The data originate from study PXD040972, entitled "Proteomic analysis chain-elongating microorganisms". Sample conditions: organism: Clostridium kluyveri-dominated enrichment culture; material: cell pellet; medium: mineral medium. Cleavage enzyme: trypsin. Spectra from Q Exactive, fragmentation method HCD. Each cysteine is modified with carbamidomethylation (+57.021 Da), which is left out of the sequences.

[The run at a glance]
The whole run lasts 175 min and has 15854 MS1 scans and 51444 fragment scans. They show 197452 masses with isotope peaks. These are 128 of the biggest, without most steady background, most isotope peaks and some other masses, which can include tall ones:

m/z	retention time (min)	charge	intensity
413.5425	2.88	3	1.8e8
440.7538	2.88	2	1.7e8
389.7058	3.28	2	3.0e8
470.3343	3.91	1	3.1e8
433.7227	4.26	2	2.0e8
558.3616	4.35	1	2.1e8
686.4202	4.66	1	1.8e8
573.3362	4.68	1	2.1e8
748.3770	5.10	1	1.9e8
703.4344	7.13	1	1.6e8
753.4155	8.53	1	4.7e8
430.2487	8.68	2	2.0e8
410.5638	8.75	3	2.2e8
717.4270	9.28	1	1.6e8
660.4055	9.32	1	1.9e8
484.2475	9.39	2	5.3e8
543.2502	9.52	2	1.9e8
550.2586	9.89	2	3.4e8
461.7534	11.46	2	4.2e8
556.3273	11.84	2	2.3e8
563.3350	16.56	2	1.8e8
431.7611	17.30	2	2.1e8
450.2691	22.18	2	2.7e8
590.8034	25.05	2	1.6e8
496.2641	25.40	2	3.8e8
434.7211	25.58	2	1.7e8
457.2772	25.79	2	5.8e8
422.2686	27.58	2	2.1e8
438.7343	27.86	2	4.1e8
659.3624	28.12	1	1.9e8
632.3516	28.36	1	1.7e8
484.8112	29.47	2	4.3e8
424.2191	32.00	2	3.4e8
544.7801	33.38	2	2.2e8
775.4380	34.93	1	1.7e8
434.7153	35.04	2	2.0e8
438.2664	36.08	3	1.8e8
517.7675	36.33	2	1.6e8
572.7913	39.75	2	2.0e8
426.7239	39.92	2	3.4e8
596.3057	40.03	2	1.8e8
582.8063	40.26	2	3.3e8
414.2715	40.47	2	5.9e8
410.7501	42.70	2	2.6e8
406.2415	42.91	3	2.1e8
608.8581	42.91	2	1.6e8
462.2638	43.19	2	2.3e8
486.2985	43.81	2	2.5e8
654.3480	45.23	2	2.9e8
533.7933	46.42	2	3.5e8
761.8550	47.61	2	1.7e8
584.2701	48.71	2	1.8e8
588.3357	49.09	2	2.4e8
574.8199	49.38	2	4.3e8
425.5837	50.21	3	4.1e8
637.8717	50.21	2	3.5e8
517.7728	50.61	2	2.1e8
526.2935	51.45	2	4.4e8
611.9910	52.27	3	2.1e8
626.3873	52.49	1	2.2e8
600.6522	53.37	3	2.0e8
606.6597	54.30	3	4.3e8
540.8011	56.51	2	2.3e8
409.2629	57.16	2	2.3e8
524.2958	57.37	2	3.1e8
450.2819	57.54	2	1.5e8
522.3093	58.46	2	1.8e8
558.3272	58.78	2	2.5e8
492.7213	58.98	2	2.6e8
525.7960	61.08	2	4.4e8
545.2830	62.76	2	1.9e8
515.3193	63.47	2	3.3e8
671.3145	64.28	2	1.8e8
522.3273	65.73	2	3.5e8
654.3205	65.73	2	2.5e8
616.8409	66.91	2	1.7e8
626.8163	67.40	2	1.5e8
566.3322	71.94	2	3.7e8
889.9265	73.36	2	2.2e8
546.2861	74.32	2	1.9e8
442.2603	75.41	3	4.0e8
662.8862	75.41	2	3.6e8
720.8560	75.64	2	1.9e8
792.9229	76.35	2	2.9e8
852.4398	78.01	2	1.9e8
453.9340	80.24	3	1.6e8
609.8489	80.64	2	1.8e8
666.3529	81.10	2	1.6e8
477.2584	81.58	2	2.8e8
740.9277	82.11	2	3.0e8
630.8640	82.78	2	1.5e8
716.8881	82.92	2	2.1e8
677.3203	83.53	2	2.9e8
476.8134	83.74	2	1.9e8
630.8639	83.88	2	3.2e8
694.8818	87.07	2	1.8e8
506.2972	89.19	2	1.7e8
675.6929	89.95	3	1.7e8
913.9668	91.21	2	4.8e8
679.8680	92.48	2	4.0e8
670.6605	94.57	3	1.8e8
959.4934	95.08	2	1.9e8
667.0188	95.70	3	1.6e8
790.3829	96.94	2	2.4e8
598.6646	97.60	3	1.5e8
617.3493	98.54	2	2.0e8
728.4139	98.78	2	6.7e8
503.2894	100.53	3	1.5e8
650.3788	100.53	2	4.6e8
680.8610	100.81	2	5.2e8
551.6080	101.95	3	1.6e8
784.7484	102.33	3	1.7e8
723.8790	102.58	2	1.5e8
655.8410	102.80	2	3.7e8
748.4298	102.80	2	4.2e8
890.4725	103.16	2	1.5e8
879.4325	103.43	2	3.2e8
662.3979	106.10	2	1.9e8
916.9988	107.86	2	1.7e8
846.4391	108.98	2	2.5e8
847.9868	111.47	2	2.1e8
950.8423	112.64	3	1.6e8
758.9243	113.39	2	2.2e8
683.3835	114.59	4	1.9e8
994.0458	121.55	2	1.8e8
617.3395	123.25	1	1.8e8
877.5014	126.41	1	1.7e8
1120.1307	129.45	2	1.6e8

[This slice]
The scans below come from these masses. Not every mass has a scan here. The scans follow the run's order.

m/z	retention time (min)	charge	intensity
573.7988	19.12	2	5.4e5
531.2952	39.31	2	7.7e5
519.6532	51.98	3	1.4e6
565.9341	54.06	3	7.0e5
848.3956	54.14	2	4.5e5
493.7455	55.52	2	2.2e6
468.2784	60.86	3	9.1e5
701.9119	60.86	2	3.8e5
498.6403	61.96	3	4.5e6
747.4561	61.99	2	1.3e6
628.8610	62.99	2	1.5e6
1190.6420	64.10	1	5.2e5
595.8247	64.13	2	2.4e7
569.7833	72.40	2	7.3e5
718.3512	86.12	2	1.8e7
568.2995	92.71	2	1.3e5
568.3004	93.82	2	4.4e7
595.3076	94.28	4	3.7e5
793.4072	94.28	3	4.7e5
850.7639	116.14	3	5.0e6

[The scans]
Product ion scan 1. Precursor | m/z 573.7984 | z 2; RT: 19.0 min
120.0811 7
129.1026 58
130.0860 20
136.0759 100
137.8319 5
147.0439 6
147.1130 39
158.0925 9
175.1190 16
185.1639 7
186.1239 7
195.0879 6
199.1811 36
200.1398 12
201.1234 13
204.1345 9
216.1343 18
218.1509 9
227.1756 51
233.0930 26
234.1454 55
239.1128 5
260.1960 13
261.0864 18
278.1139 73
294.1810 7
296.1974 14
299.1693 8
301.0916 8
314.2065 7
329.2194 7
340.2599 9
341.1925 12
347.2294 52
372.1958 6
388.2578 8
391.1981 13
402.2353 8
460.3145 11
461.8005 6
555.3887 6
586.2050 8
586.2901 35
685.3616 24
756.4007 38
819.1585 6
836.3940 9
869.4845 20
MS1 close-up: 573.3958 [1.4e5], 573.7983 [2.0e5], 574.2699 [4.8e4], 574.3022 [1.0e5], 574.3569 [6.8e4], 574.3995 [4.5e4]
Fragment annotation:
y1 +K	147.1130
y2 +G	204.1345
y3 +H	341.1925
y6 +SGT	586.2901
y7 +V	685.3616
y8 +A	756.4007
y9 +I	869.4845
b2 +YN	278.1139
b3 +I	391.1981
y1-H2O	129.1026
y1-NH3	130.0860
y2-H2O	186.1239
b2-NH3	261.0864
internal HG	195.0879
internal TH	239.1128
internal NIA	299.1693
Imm-Y	136.0759
Call: YNIAVSGTHGK (secure, 99%)

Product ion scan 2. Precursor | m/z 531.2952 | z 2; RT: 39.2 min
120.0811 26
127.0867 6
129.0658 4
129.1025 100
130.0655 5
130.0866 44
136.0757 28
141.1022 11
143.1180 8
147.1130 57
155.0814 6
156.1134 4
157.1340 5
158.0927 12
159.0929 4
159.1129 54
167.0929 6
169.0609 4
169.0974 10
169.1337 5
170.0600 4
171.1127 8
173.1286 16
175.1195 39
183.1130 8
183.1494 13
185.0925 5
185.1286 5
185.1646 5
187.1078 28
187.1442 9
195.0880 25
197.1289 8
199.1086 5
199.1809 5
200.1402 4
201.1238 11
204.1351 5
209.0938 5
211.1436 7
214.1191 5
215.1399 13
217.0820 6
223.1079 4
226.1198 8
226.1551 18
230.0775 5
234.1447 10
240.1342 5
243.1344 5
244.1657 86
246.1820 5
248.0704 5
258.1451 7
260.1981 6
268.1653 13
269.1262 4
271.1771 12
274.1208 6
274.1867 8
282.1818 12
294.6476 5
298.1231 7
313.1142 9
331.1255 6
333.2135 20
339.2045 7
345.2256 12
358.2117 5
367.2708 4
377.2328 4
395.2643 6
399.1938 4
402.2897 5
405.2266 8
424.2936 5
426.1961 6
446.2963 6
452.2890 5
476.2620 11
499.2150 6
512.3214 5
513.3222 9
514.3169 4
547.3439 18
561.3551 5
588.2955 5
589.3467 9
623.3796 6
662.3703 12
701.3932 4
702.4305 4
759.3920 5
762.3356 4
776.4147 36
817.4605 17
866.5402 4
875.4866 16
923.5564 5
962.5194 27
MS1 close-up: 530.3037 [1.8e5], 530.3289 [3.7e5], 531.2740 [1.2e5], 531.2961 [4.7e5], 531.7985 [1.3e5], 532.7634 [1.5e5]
Fragment annotation:
y1 +K	147.1130
y2 +V	246.1820
y3 +S	333.2135
y4 +I	446.2963
y5 +T	547.3439
y6 +D	662.3703
y7 +N	776.4147
y8 +V	875.4866
y9 +S	962.5194
b2 +VS	187.1078
y1-H2O	129.1025
y1-NH3	130.0866
y7-NH3	759.3920
b2-H2O	169.0974
b3-H2O	268.1653
a2	159.1129
internal NDT-H2O	313.1142
internal NDT	331.1255
Call: VSVNDTISVK (secure, 99%)
Likely interfering peptide: HGPIALIDPK (2+), giving b2 195.0880, y2 244.1657, b4 405.2266, b5 476.2620, b6 589.3467, b7 702.4305, b8 817.4605, y8 866.5402, y9 923.5564

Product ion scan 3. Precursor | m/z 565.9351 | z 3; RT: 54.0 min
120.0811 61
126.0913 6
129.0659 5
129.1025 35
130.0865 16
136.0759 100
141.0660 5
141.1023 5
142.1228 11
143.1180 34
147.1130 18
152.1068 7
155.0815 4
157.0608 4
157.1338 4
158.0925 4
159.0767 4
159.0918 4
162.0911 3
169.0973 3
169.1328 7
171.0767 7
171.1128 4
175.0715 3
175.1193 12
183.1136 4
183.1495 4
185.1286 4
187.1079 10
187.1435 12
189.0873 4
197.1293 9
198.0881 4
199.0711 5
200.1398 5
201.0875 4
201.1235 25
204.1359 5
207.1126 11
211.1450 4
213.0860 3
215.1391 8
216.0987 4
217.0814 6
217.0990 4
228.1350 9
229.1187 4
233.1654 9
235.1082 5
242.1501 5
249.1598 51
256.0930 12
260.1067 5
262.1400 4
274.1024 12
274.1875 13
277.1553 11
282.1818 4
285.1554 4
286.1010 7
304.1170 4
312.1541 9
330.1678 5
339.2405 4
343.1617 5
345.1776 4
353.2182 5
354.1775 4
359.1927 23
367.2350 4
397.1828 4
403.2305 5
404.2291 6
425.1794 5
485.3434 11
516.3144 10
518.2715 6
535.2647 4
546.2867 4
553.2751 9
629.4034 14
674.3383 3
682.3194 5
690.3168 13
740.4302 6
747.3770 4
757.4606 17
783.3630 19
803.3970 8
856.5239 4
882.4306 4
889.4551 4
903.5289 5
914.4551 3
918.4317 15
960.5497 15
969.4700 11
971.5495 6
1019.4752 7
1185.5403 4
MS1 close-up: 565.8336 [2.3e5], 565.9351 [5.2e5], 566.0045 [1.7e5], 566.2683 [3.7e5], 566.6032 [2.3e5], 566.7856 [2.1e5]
Fragment annotation:
y1 +K	147.1130
y2 +D	262.1400
y3 +P	359.1927
y5 +GH	553.2751
y6 +E	682.3194
y7 +T	783.3630
y8 +V	882.4306
y9 +S	969.4700
y11 +SE	1185.5403
b2 +YL	277.1553
y1-H2O	129.1025
y1-NH3	130.0865
y5-H2O	535.2647
a2	249.1598
internal SSE	304.1170
internal VTE-H2O	312.1541
internal VTE	330.1678
internal TEGH	425.1794
Imm-F	120.0811
Imm-Y	136.0759
Call: YLFSSESVTEGHPDK (secure, 99%)

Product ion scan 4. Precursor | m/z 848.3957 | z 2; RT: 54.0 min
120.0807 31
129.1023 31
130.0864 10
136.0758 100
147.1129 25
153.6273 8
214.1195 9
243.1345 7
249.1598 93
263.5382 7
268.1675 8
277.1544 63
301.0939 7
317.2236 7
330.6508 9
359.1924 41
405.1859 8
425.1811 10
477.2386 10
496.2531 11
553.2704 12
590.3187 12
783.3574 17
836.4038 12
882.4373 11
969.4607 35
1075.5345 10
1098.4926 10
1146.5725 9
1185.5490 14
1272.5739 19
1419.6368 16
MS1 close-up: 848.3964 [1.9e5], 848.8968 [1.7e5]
The same neutral mass as scan 3, in a different charge state and at about the same time. The peaks in common include scan 3's b2, y1, y3, y5, y7, y8, y9 and y11.
Fragment annotation:
y1 +K	147.1129
y3 +PD	359.1924
y4 +H	496.2531
y5 +G	553.2704
y7 +TE	783.3574
y8 +V	882.4373
y9 +S	969.4607
y10 +E	1098.4926
y11 +S	1185.5490
y12 +S	1272.5739
y13 +F	1419.6368
b2 +YL	277.1544
y1-H2O	129.1023
y1-NH3	130.0864
a2	249.1598
internal TEGH	425.1811
Imm-F	120.0807
Imm-Y	136.0758
Call: YLFSSESVTEGHPDK (secure, 99%)

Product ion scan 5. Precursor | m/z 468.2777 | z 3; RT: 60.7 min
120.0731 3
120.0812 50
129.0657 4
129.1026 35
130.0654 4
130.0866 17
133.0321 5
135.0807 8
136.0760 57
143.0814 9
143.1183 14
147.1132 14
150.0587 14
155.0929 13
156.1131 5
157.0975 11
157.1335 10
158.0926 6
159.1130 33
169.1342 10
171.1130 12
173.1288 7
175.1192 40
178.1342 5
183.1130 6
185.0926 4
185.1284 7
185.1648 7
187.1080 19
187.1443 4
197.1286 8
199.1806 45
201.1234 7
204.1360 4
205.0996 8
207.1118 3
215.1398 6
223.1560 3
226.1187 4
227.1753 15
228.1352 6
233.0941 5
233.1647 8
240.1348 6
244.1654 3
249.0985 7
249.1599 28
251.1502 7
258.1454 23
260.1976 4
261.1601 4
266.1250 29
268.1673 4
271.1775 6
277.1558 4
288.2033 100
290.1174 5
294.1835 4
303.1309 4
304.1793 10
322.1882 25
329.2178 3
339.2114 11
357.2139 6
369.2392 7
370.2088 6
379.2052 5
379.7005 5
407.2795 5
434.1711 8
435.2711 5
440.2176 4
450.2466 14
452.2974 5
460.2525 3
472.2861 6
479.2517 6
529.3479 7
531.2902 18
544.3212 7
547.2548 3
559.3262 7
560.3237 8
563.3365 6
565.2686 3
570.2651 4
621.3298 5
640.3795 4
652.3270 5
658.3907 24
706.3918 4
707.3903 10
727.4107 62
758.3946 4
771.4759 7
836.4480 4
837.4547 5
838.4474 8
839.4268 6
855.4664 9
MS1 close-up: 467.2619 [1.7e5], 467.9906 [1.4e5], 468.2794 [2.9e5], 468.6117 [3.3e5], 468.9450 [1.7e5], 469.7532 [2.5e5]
Fragment annotation:
y1 +R	175.1192
y2 +L	288.2033
y4 +GD	460.2525
y5 +A	531.2902
y7 +PV	727.4107
y8 +Q	855.4664
b2 +IL	227.1753
b9++	472.2861
y1-NH3	158.0926
y2-NH3	271.1775
y8-H2O	837.4547
y8-NH3	838.4474
a2	199.1806
internal VAG	228.1352
internal PVA	268.1673
internal ALH	322.1882
internal LALH	435.2711
internal PVAGD	440.2176
internal ALHQ	450.2466
Call: ILALHQPVAGDLR (secure, 99%)

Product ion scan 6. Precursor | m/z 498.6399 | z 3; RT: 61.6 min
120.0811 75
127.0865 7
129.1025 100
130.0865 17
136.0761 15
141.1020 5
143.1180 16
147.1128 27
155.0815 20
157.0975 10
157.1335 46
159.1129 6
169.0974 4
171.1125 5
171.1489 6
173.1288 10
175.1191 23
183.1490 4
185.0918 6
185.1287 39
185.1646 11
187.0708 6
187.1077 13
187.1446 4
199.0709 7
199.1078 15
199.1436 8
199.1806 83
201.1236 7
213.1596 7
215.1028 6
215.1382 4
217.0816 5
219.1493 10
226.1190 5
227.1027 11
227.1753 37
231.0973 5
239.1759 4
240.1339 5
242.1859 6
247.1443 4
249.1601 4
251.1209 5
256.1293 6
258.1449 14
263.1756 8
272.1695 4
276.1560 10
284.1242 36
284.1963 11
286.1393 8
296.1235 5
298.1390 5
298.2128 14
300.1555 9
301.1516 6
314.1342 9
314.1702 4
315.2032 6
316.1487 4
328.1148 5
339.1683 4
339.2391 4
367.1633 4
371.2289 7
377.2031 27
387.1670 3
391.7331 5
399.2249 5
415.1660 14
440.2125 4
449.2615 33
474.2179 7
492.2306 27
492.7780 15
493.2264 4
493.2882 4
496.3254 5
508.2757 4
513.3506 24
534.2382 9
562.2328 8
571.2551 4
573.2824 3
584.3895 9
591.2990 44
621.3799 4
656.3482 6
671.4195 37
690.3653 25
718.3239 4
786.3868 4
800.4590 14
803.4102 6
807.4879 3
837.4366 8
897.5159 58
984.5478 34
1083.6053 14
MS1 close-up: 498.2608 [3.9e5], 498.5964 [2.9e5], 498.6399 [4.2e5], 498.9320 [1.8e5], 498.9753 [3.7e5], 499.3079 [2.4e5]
Fragment annotation:
y1 +R	175.1191
y4 +PIK	513.3506
y5 +A	584.3895
y6 +S	671.4195
y7 +E	800.4590
y8 +P	897.5159
y8++	449.2615
y9 +S	984.5478
y9++	492.7780
b2 +LI	227.1753
b3 +A	298.2128
y4-NH3	496.3254
y7-H2O++	391.7331
a2	199.1806
internal SAP	256.1293
internal AIV	284.1963
internal SPE-H2O	296.1235
internal SPE	314.1342
internal PIK	339.2391
internal AIVS	371.2289
Call: LIAIVSPESAPIKR (secure, 99%)

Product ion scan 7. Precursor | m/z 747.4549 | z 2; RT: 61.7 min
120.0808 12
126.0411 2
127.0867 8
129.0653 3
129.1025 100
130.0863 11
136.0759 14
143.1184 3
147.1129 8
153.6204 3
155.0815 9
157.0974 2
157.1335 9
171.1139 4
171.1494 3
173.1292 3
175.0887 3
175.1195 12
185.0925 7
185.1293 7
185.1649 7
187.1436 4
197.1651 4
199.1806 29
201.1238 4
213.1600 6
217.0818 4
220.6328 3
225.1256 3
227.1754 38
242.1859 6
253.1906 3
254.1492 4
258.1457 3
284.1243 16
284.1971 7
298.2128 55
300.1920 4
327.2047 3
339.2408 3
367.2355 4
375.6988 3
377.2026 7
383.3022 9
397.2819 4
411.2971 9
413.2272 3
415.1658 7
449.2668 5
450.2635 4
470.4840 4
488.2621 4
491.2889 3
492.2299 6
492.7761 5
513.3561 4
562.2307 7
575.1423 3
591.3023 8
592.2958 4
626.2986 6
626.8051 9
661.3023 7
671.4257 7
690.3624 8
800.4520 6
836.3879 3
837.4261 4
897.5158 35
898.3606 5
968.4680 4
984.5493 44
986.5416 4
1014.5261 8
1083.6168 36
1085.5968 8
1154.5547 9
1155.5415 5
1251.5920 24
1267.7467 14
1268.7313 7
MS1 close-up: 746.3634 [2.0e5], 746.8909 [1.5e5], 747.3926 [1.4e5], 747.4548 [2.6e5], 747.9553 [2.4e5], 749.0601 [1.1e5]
Same neutral mass as scan 6, in a different charge state and at about the same time. Shared peaks include scan 6's b3, y1, y4, y6, y8, y8++, y9 and y9++.
Fragment annotation:
y1 +R	175.1195
y4 +PIK	513.3561
y6 +SA	671.4257
y8 +PE	897.5158
y8++	449.2668
y9 +S	984.5493
y9++	492.7761
y10 +V	1083.6168
y12 +AI	1267.7467
b2 +LI	227.1754
b3 +A	298.2128
b4 +I	411.2971
a2	199.1806
a4	383.3022
internal AIV	284.1971
internal IVS	300.1920
internal IAIV	397.2819
Call: LIAIVSPESAPIKR (secure, 99%)
Likely interfering peptide: LKPGEMFVVDTEK (2+), giving y1 147.1129, b2 242.1859, b3 339.2408, y3 377.2026, y4 492.2299, y5 591.3023, y11 1251.5920

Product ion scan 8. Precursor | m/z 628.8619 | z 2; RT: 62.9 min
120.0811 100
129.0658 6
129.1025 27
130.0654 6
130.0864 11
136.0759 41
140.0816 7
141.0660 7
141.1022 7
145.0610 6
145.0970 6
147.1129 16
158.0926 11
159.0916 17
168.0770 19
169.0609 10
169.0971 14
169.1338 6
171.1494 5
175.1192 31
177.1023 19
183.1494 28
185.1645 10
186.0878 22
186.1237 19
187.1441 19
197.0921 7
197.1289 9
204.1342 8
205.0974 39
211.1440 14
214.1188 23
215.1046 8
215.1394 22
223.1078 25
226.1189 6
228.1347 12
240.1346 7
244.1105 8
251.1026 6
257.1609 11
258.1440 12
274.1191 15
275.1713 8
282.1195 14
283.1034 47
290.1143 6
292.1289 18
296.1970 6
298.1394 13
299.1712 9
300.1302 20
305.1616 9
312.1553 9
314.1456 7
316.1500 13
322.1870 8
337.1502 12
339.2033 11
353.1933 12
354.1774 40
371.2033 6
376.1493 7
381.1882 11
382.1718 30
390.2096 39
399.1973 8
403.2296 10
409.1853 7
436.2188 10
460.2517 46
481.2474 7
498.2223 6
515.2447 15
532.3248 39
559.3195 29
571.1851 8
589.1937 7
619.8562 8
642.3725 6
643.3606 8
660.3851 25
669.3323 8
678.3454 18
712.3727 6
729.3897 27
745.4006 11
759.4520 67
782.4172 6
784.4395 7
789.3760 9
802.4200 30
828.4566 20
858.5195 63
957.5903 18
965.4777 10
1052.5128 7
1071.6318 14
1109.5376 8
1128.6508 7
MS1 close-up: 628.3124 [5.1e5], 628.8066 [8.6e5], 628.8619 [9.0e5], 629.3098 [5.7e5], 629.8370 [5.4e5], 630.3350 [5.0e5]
Fragment annotation:
y1 +R	175.1192
y2 +F	322.1870
y4 +PI	532.3248
y5 +Q	660.3851
y6 +V	759.4520
y7 +V	858.5195
y8 +V	957.5903
y9 +N	1071.6318
y10 +G	1128.6508
b2 +QG	186.0878
b3 +N	300.1302
b4 +V	399.1973
y2-NH3	305.1616
y5-NH3	643.3606
b2-H2O	168.0770
b2-NH3	169.0609
b3-H2O	282.1195
b3-NH3	283.1034
b4-H2O	381.1882
b4-NH3	382.1718
a2	158.0926
a4	371.2033
precursor-H2O++	619.8562
internal QPI	339.2033
Imm-F	120.0811
Call: QGNVVVQPIFR (secure, 99%)

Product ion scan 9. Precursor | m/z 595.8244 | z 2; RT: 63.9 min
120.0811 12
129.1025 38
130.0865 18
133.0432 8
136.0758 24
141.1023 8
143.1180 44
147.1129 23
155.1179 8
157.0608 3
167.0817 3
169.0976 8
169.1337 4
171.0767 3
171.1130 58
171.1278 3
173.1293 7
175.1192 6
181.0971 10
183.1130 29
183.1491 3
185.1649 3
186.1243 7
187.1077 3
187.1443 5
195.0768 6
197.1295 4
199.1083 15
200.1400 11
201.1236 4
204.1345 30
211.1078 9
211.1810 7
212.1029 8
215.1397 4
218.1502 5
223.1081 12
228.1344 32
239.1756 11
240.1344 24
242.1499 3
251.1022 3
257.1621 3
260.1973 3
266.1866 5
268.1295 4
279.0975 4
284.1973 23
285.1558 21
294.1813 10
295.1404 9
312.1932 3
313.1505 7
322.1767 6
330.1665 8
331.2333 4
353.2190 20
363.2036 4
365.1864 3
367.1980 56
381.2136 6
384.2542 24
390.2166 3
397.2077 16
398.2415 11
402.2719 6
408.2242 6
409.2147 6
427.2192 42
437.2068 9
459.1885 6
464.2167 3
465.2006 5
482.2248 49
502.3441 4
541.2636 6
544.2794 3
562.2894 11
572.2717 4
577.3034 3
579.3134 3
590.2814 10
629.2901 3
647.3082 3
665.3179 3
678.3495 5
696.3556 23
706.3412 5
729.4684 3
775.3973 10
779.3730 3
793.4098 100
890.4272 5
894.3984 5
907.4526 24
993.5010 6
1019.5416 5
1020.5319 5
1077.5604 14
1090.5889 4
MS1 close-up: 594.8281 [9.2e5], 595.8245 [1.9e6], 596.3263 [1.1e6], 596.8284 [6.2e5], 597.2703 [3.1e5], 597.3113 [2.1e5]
Fragment annotation:
y1 +K	147.1129
y2 +G	204.1345
y3 +Y	367.1980
y4 +D	482.2248
y6 +TI	696.3556
y7 +P	793.4098
y7++	397.2077
y8 +N	907.4526
y9 +L	1020.5319
y10 +G	1077.5604
b2 +LG	171.1130
b3 +L	284.1973
b4 +N	398.2415
y1-H2O	129.1025
y1-NH3	130.0865
y2-H2O	186.1243
y2-NH3	187.1077
y4-H2O	464.2167
y4-NH3	465.2006
y5-H2O	577.3034
y6-H2O	678.3495
y7-H2O	775.3973
y8-NH3	890.4272
b3-H2O	266.1866
b4-NH3	381.2136
b6-NH3	579.3134
a2	143.1180
internal PT-H2O	181.0971
internal TI-CO	187.1443
internal TI-H2O	197.1295
internal PT	199.1083
internal LN-CO	200.1400
internal NP	212.1029
internal TI	215.1397
internal LN	228.1344
internal DY-CO	251.1022
internal DY	279.0975
internal GLN	285.1558
internal PTI-H2O	294.1813
internal NPT-H2O	295.1404
internal PTI	312.1932
internal NPT	313.1505
internal TID	330.1665
internal PTID	427.2192
internal PTIDY	590.2814
internal PTIDYG	647.3082
Imm-Y	136.0758
Call: LGLNPTIDYGK (secure, 99%)

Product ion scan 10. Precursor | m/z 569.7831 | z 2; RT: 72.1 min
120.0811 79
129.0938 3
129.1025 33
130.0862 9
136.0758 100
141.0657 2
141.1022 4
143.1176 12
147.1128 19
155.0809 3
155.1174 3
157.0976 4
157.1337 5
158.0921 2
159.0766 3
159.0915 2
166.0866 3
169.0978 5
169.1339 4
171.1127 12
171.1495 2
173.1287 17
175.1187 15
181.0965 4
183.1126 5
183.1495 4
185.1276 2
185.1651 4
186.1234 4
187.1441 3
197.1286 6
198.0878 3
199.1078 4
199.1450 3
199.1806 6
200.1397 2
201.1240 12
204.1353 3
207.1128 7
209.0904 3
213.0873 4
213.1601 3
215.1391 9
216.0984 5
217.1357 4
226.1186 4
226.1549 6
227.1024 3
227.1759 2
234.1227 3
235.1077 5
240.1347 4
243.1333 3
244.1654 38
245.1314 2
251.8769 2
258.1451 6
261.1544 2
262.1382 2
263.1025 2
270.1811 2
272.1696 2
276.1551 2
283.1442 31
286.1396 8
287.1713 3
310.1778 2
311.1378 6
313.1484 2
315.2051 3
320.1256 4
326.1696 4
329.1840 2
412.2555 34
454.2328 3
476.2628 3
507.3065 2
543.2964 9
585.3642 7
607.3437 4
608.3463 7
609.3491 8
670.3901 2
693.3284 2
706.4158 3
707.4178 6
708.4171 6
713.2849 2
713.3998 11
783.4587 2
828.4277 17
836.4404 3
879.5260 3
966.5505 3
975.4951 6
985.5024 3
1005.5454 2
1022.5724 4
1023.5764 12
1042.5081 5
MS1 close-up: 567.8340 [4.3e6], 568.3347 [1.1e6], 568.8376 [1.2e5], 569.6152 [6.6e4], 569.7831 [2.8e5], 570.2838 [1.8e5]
Fragment annotation:
y1 +K	147.1128
y2 +P	244.1654
y3 +A	315.2051
y4 +P	412.2555
y5 +M	543.2964
y7 +GI	713.3998
y8 +D	828.4277
y9 +F	975.4951
b2 +YF	311.1378
y1-H2O	129.1025
y1-NH3	130.0862
y2-H2O	226.1549
a2	283.1442
internal PA-CO	141.1022
internal GI-CO	143.1176
internal PA	169.0978
internal GI	171.1127
internal IM-CO	217.1357
internal FD-CO	235.1077
internal IM	245.1314
internal FD	263.1025
internal DGI	286.1396
internal FDG	320.1256
Imm-F	120.0811
Imm-Y	136.0758
Call: YFDGIMPAPK (secure, 99%)

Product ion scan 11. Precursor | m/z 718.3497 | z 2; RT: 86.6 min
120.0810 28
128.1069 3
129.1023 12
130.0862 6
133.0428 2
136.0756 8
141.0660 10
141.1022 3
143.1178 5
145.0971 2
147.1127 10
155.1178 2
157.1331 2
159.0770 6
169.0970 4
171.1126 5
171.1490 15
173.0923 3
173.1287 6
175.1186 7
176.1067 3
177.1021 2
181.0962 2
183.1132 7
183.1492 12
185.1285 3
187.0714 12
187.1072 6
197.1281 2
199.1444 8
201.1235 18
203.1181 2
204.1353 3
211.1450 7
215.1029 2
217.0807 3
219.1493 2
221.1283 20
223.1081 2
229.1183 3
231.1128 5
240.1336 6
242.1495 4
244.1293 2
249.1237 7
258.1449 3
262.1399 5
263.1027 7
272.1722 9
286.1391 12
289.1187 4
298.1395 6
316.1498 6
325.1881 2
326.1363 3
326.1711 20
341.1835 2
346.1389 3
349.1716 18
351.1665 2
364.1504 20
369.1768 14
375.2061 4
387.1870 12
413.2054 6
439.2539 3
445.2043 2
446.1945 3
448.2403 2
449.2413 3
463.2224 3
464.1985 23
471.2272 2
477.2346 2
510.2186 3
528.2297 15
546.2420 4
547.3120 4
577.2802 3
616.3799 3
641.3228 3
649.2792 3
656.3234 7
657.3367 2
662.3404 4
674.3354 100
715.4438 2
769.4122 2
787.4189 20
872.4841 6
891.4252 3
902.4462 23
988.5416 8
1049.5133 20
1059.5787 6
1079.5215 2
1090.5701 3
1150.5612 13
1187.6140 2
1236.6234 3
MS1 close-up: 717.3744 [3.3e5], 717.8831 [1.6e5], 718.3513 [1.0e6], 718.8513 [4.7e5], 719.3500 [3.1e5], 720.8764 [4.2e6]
Fragment annotation:
y1 +K	147.1127
y2 +D	262.1399
y3 +S	349.1716
y4 +D	464.1985
y5 +I	577.2802
y6 +P	674.3354
y7 +L	787.4189
y8 +D	902.4462
y9 +F	1049.5133
y10 +T	1150.5612
b2 +AD	187.0714
b3 +V	286.1391
b4 +T	387.1870
b6 +FD	649.2792
y1-H2O	129.1023
y1-NH3	130.0862
y2-H2O	244.1293
y6-H2O	656.3234
y7-H2O	769.4122
b4-H2O	369.1768
a2	159.0770
a3	258.1449
internal VT-CO	173.1287
internal VT-H2O	183.1132
internal LP-CO	183.1492
internal DV-CO	187.1072
internal VT	201.1235
internal LP	211.1450
internal DV	215.1029
internal TF-CO	221.1283
internal DL	229.1183
internal TF-H2O	231.1128
internal TF	249.1237
internal FD	263.1027
internal DVT-H2O	298.1395
internal DVT	316.1498
internal DLP	326.1711
internal TFD-H2O	346.1389
internal TFD	364.1504
internal PIDS	413.2054
internal DLPI	439.2539
internal TFDL	477.2346
internal PIDSD	528.2297
Imm-F	120.0810
Call: ADVTFDLPIDSDK (secure, 99%)

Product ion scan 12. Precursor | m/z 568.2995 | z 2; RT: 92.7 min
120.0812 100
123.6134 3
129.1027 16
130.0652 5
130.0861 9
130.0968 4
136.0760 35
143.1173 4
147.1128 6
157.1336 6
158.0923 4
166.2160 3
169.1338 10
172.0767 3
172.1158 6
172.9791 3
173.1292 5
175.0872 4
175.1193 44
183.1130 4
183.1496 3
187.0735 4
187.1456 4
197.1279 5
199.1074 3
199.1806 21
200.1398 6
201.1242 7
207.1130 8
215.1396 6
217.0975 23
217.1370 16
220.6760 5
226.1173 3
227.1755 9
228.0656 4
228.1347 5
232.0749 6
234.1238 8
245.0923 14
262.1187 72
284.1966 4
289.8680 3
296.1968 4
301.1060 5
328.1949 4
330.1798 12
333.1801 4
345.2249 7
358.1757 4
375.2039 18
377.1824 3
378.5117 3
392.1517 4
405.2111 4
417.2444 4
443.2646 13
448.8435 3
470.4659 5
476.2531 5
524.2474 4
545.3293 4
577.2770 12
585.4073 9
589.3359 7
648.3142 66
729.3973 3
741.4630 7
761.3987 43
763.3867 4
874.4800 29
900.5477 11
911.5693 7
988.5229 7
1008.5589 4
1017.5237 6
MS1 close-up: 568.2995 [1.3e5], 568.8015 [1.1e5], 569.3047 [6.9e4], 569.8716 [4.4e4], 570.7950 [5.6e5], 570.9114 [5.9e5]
Fragment annotation:
y1 +R	175.1193
y7	874.4800
y8 +N	988.5229
b2 +FN	262.1187
b3 +I	375.2039
b5 +LC	648.3142
b6 +I	761.3987
y1-NH3	158.0923
b2-NH3	245.0923
b3-NH3	358.1757
a2	234.1238
internal IL-CO	199.1806
internal NI-CO	200.1398
internal IL	227.1755
internal NI	228.1347
Imm-F	120.0812
Call: FNILCIAER (favoured, 75%)

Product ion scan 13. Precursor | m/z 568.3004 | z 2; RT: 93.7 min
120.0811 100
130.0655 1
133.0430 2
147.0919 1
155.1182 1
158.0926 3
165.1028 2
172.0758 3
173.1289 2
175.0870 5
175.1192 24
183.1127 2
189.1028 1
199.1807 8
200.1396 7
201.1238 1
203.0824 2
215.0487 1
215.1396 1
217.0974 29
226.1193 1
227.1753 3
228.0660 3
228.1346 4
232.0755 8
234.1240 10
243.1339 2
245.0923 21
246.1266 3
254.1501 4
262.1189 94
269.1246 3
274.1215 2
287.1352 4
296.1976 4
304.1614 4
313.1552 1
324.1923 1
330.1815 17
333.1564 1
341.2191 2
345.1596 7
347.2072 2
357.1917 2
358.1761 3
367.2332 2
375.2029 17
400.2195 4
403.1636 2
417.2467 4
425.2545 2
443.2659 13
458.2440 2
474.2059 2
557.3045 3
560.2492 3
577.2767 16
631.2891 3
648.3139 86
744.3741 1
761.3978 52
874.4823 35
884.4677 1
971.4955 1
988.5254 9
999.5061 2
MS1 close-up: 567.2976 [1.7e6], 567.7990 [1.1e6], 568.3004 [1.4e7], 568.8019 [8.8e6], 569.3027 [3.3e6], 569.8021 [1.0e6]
Fragment annotation:
y1 +R	175.1192
y2 +E	304.1614
y7	874.4823
y8 +N	988.5254
b2 +FN	262.1189
b3 +I	375.2029
b5 +LC	648.3139
b6 +I	761.3978
y1-NH3	158.0926
y2-NH3	287.1352
y8-NH3	971.4955
b2-NH3	245.0923
b3-H2O	357.1917
b3-NH3	358.1761
b5-NH3	631.2891
b6-NH3	744.3741
a2	234.1240
a3	347.2072
internal IL-CO	199.1807
internal NI-CO	200.1396
internal IL	227.1753
internal NI	228.1346
internal LC-CO	246.1266
internal LC	274.1215
internal NIL	341.2191
internal CIA	345.1596
internal LCIA	458.2440
Imm-F	120.0811
Imm-C(cam)	133.0430
Call: FNILCIAER (favoured, 75%)

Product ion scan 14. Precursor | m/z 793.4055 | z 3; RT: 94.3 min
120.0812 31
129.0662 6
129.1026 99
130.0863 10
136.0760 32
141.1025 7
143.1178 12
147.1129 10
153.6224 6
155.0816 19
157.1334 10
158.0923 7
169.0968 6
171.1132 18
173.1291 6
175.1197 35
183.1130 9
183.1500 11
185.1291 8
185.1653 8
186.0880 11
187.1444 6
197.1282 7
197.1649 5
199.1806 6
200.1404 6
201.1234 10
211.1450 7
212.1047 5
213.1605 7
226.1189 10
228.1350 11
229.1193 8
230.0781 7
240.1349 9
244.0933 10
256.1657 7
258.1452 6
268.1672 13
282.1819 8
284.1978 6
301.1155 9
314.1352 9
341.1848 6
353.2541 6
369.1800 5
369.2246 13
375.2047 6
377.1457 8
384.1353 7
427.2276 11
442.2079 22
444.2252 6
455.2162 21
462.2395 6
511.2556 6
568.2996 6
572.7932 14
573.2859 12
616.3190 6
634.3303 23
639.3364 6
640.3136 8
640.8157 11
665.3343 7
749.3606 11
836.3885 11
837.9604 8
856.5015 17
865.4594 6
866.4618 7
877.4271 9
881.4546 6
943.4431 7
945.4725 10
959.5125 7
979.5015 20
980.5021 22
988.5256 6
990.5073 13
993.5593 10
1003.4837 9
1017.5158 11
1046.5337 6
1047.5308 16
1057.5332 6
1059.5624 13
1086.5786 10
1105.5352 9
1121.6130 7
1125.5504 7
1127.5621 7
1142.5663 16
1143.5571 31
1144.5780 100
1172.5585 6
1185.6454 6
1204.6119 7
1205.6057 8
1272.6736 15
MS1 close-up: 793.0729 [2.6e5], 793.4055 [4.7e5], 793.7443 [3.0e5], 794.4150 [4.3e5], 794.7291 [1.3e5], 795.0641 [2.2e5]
Fragment annotation:
y1 +R	175.1197
y5	634.3303
y6 +D	749.3606
y7 +Q	877.4271
y8 +L	990.5073
y9 +G	1047.5308
y10 +P	1144.5780
y10++	572.7932
y11 +K	1272.6736
y15++	881.4546
b5	616.3190
b9	1105.5352
y1-NH3	158.0923
y10-NH3	1127.5621
b2-NH3	226.1189
internal PGL	268.1672
internal NN(+0.98)F	377.1457
internal PGLQD	511.2556
Imm-F	120.0812
Call: KNEMLNN(+0.98)FLKPGLQDLCVSR isolated at M+1 (uncertain, 45%); KNEMLN(+0.98)NFLKPGLQDLCVSR isolated at M+1 (uncertain, 45%)

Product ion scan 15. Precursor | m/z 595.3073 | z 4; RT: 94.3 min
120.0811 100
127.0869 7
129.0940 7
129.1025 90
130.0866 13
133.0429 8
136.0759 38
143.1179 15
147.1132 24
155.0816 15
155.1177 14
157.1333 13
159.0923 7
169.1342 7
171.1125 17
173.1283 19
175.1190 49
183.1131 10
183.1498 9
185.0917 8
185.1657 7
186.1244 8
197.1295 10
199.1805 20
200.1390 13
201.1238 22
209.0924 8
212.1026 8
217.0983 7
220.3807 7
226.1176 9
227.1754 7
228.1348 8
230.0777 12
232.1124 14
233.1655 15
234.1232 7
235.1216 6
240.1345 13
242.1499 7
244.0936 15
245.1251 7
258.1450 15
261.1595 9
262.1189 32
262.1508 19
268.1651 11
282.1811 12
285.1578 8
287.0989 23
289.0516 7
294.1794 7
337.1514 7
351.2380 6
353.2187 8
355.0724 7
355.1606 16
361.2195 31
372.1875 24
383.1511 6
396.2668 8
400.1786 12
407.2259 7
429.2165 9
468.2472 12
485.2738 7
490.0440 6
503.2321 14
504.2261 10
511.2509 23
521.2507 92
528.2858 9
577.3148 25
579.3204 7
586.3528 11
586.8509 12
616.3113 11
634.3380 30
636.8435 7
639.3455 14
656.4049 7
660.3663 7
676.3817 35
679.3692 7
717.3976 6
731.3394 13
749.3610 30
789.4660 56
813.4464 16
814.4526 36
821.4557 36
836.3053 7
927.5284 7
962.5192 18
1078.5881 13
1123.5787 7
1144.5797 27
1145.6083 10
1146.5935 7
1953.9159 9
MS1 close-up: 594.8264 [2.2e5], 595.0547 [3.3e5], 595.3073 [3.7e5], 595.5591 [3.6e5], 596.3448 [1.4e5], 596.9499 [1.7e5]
Fragment annotation:
y1 +R	175.1190
y2 +S	262.1508
y3 +V	361.2195
y4 +C	521.2507
y5 +L	634.3380
y6 +D	749.3610
y10	1144.5797
y11++ +K	636.8435
b3 +KNE	372.1875
b4 +M	503.2321
b5 +L	616.3113
b6 +N(+0.98)	731.3394
y2-NH3	245.1251
y4-NH3	504.2261
b2-NH3	226.1176
b3-NH3	355.1606
internal PGL	268.1651
internal PGLQD	511.2509
Imm-F	120.0811
Imm-C(cam)	133.0429
Call: KNEMLN(+0.98)NFLKPGLQDLCVSR isolated at M+1 (probable, 85%)

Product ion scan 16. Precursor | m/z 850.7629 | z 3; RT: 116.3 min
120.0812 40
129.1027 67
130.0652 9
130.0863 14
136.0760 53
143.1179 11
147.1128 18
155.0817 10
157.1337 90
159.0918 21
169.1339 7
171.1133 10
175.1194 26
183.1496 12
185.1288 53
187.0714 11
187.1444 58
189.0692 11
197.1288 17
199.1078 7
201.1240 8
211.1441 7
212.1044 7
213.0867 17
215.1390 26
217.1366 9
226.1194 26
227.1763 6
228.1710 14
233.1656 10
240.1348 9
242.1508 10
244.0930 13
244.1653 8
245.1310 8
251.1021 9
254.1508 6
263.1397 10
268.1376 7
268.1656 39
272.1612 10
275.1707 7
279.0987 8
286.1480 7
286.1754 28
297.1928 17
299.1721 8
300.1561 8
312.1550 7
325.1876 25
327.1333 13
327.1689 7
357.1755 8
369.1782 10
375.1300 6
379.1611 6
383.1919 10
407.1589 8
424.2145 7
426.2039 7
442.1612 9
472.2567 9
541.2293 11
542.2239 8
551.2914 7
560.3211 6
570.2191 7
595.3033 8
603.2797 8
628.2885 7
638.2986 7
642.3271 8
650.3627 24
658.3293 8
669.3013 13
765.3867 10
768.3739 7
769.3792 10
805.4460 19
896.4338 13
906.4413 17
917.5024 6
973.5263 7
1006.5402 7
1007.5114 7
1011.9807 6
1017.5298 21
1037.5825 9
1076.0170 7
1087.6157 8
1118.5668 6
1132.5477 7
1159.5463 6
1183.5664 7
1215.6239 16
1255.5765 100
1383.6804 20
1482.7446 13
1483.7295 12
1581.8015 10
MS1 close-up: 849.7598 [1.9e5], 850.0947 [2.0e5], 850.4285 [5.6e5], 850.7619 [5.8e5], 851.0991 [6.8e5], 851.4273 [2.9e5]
Fragment annotation:
y1 +R	175.1194
y4 +FTQ	551.2914
y5 +V	650.3627
y6 +D	765.3867
y6++	383.1919
y7 +M	896.4338
y10 +PFD	1255.5765
y10++	628.2885
y11 +K	1383.6804
y12 +V	1482.7446
y13 +V	1581.8015
y16++ +DYY	1011.9807
y18++ +GA	1076.0170
y19++ +L	1132.5477
b2 +AI	185.1288
b3 +T	286.1754
y2-NH3	286.1480
b3-H2O	268.1656
a2	157.1337
internal LGA	242.1508
internal GAD	244.0930
internal TLG-H2O	254.1508
internal TLG	272.1612
internal LGAD	357.1755
internal YYV	426.2039
internal DYY	442.1612
internal DYYV	541.2293
Imm-F	120.0812
Imm-Y	136.0760
Call: AITLGADYYVVKPFDMDVFTQR isolated at M+1 (secure, 99%)

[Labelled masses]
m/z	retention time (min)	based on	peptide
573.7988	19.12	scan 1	YNIAVSGTHGK
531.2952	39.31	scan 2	VSVNDTISVK
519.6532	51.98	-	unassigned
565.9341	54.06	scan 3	YLFSSESVTEGHPDK
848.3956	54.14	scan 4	YLFSSESVTEGHPDK
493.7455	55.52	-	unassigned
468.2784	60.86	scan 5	ILALHQPVAGDLR
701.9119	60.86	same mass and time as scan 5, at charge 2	ILALHQPVAGDLR
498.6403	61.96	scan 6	LIAIVSPESAPIKR
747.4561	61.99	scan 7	LIAIVSPESAPIKR
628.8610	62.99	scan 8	QGNVVVQPIFR
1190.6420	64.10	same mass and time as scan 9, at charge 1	LGLNPTIDYGK
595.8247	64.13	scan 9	LGLNPTIDYGK
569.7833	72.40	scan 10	YFDGIMPAPK
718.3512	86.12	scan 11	ADVTFDLPIDSDK
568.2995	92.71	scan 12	FNILCIAER (uncertain)
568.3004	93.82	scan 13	FNILCIAER (uncertain)
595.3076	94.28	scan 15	KNEMLN(+0.98)NFLKPGLQDLCVSR isolated at M+1
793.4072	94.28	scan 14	KNEMLNN(+0.98)FLKPGLQDLCVSR isolated at M+1 (uncertain)
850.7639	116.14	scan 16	AITLGADYYVVKPFDMDVFTQR isolated at M+1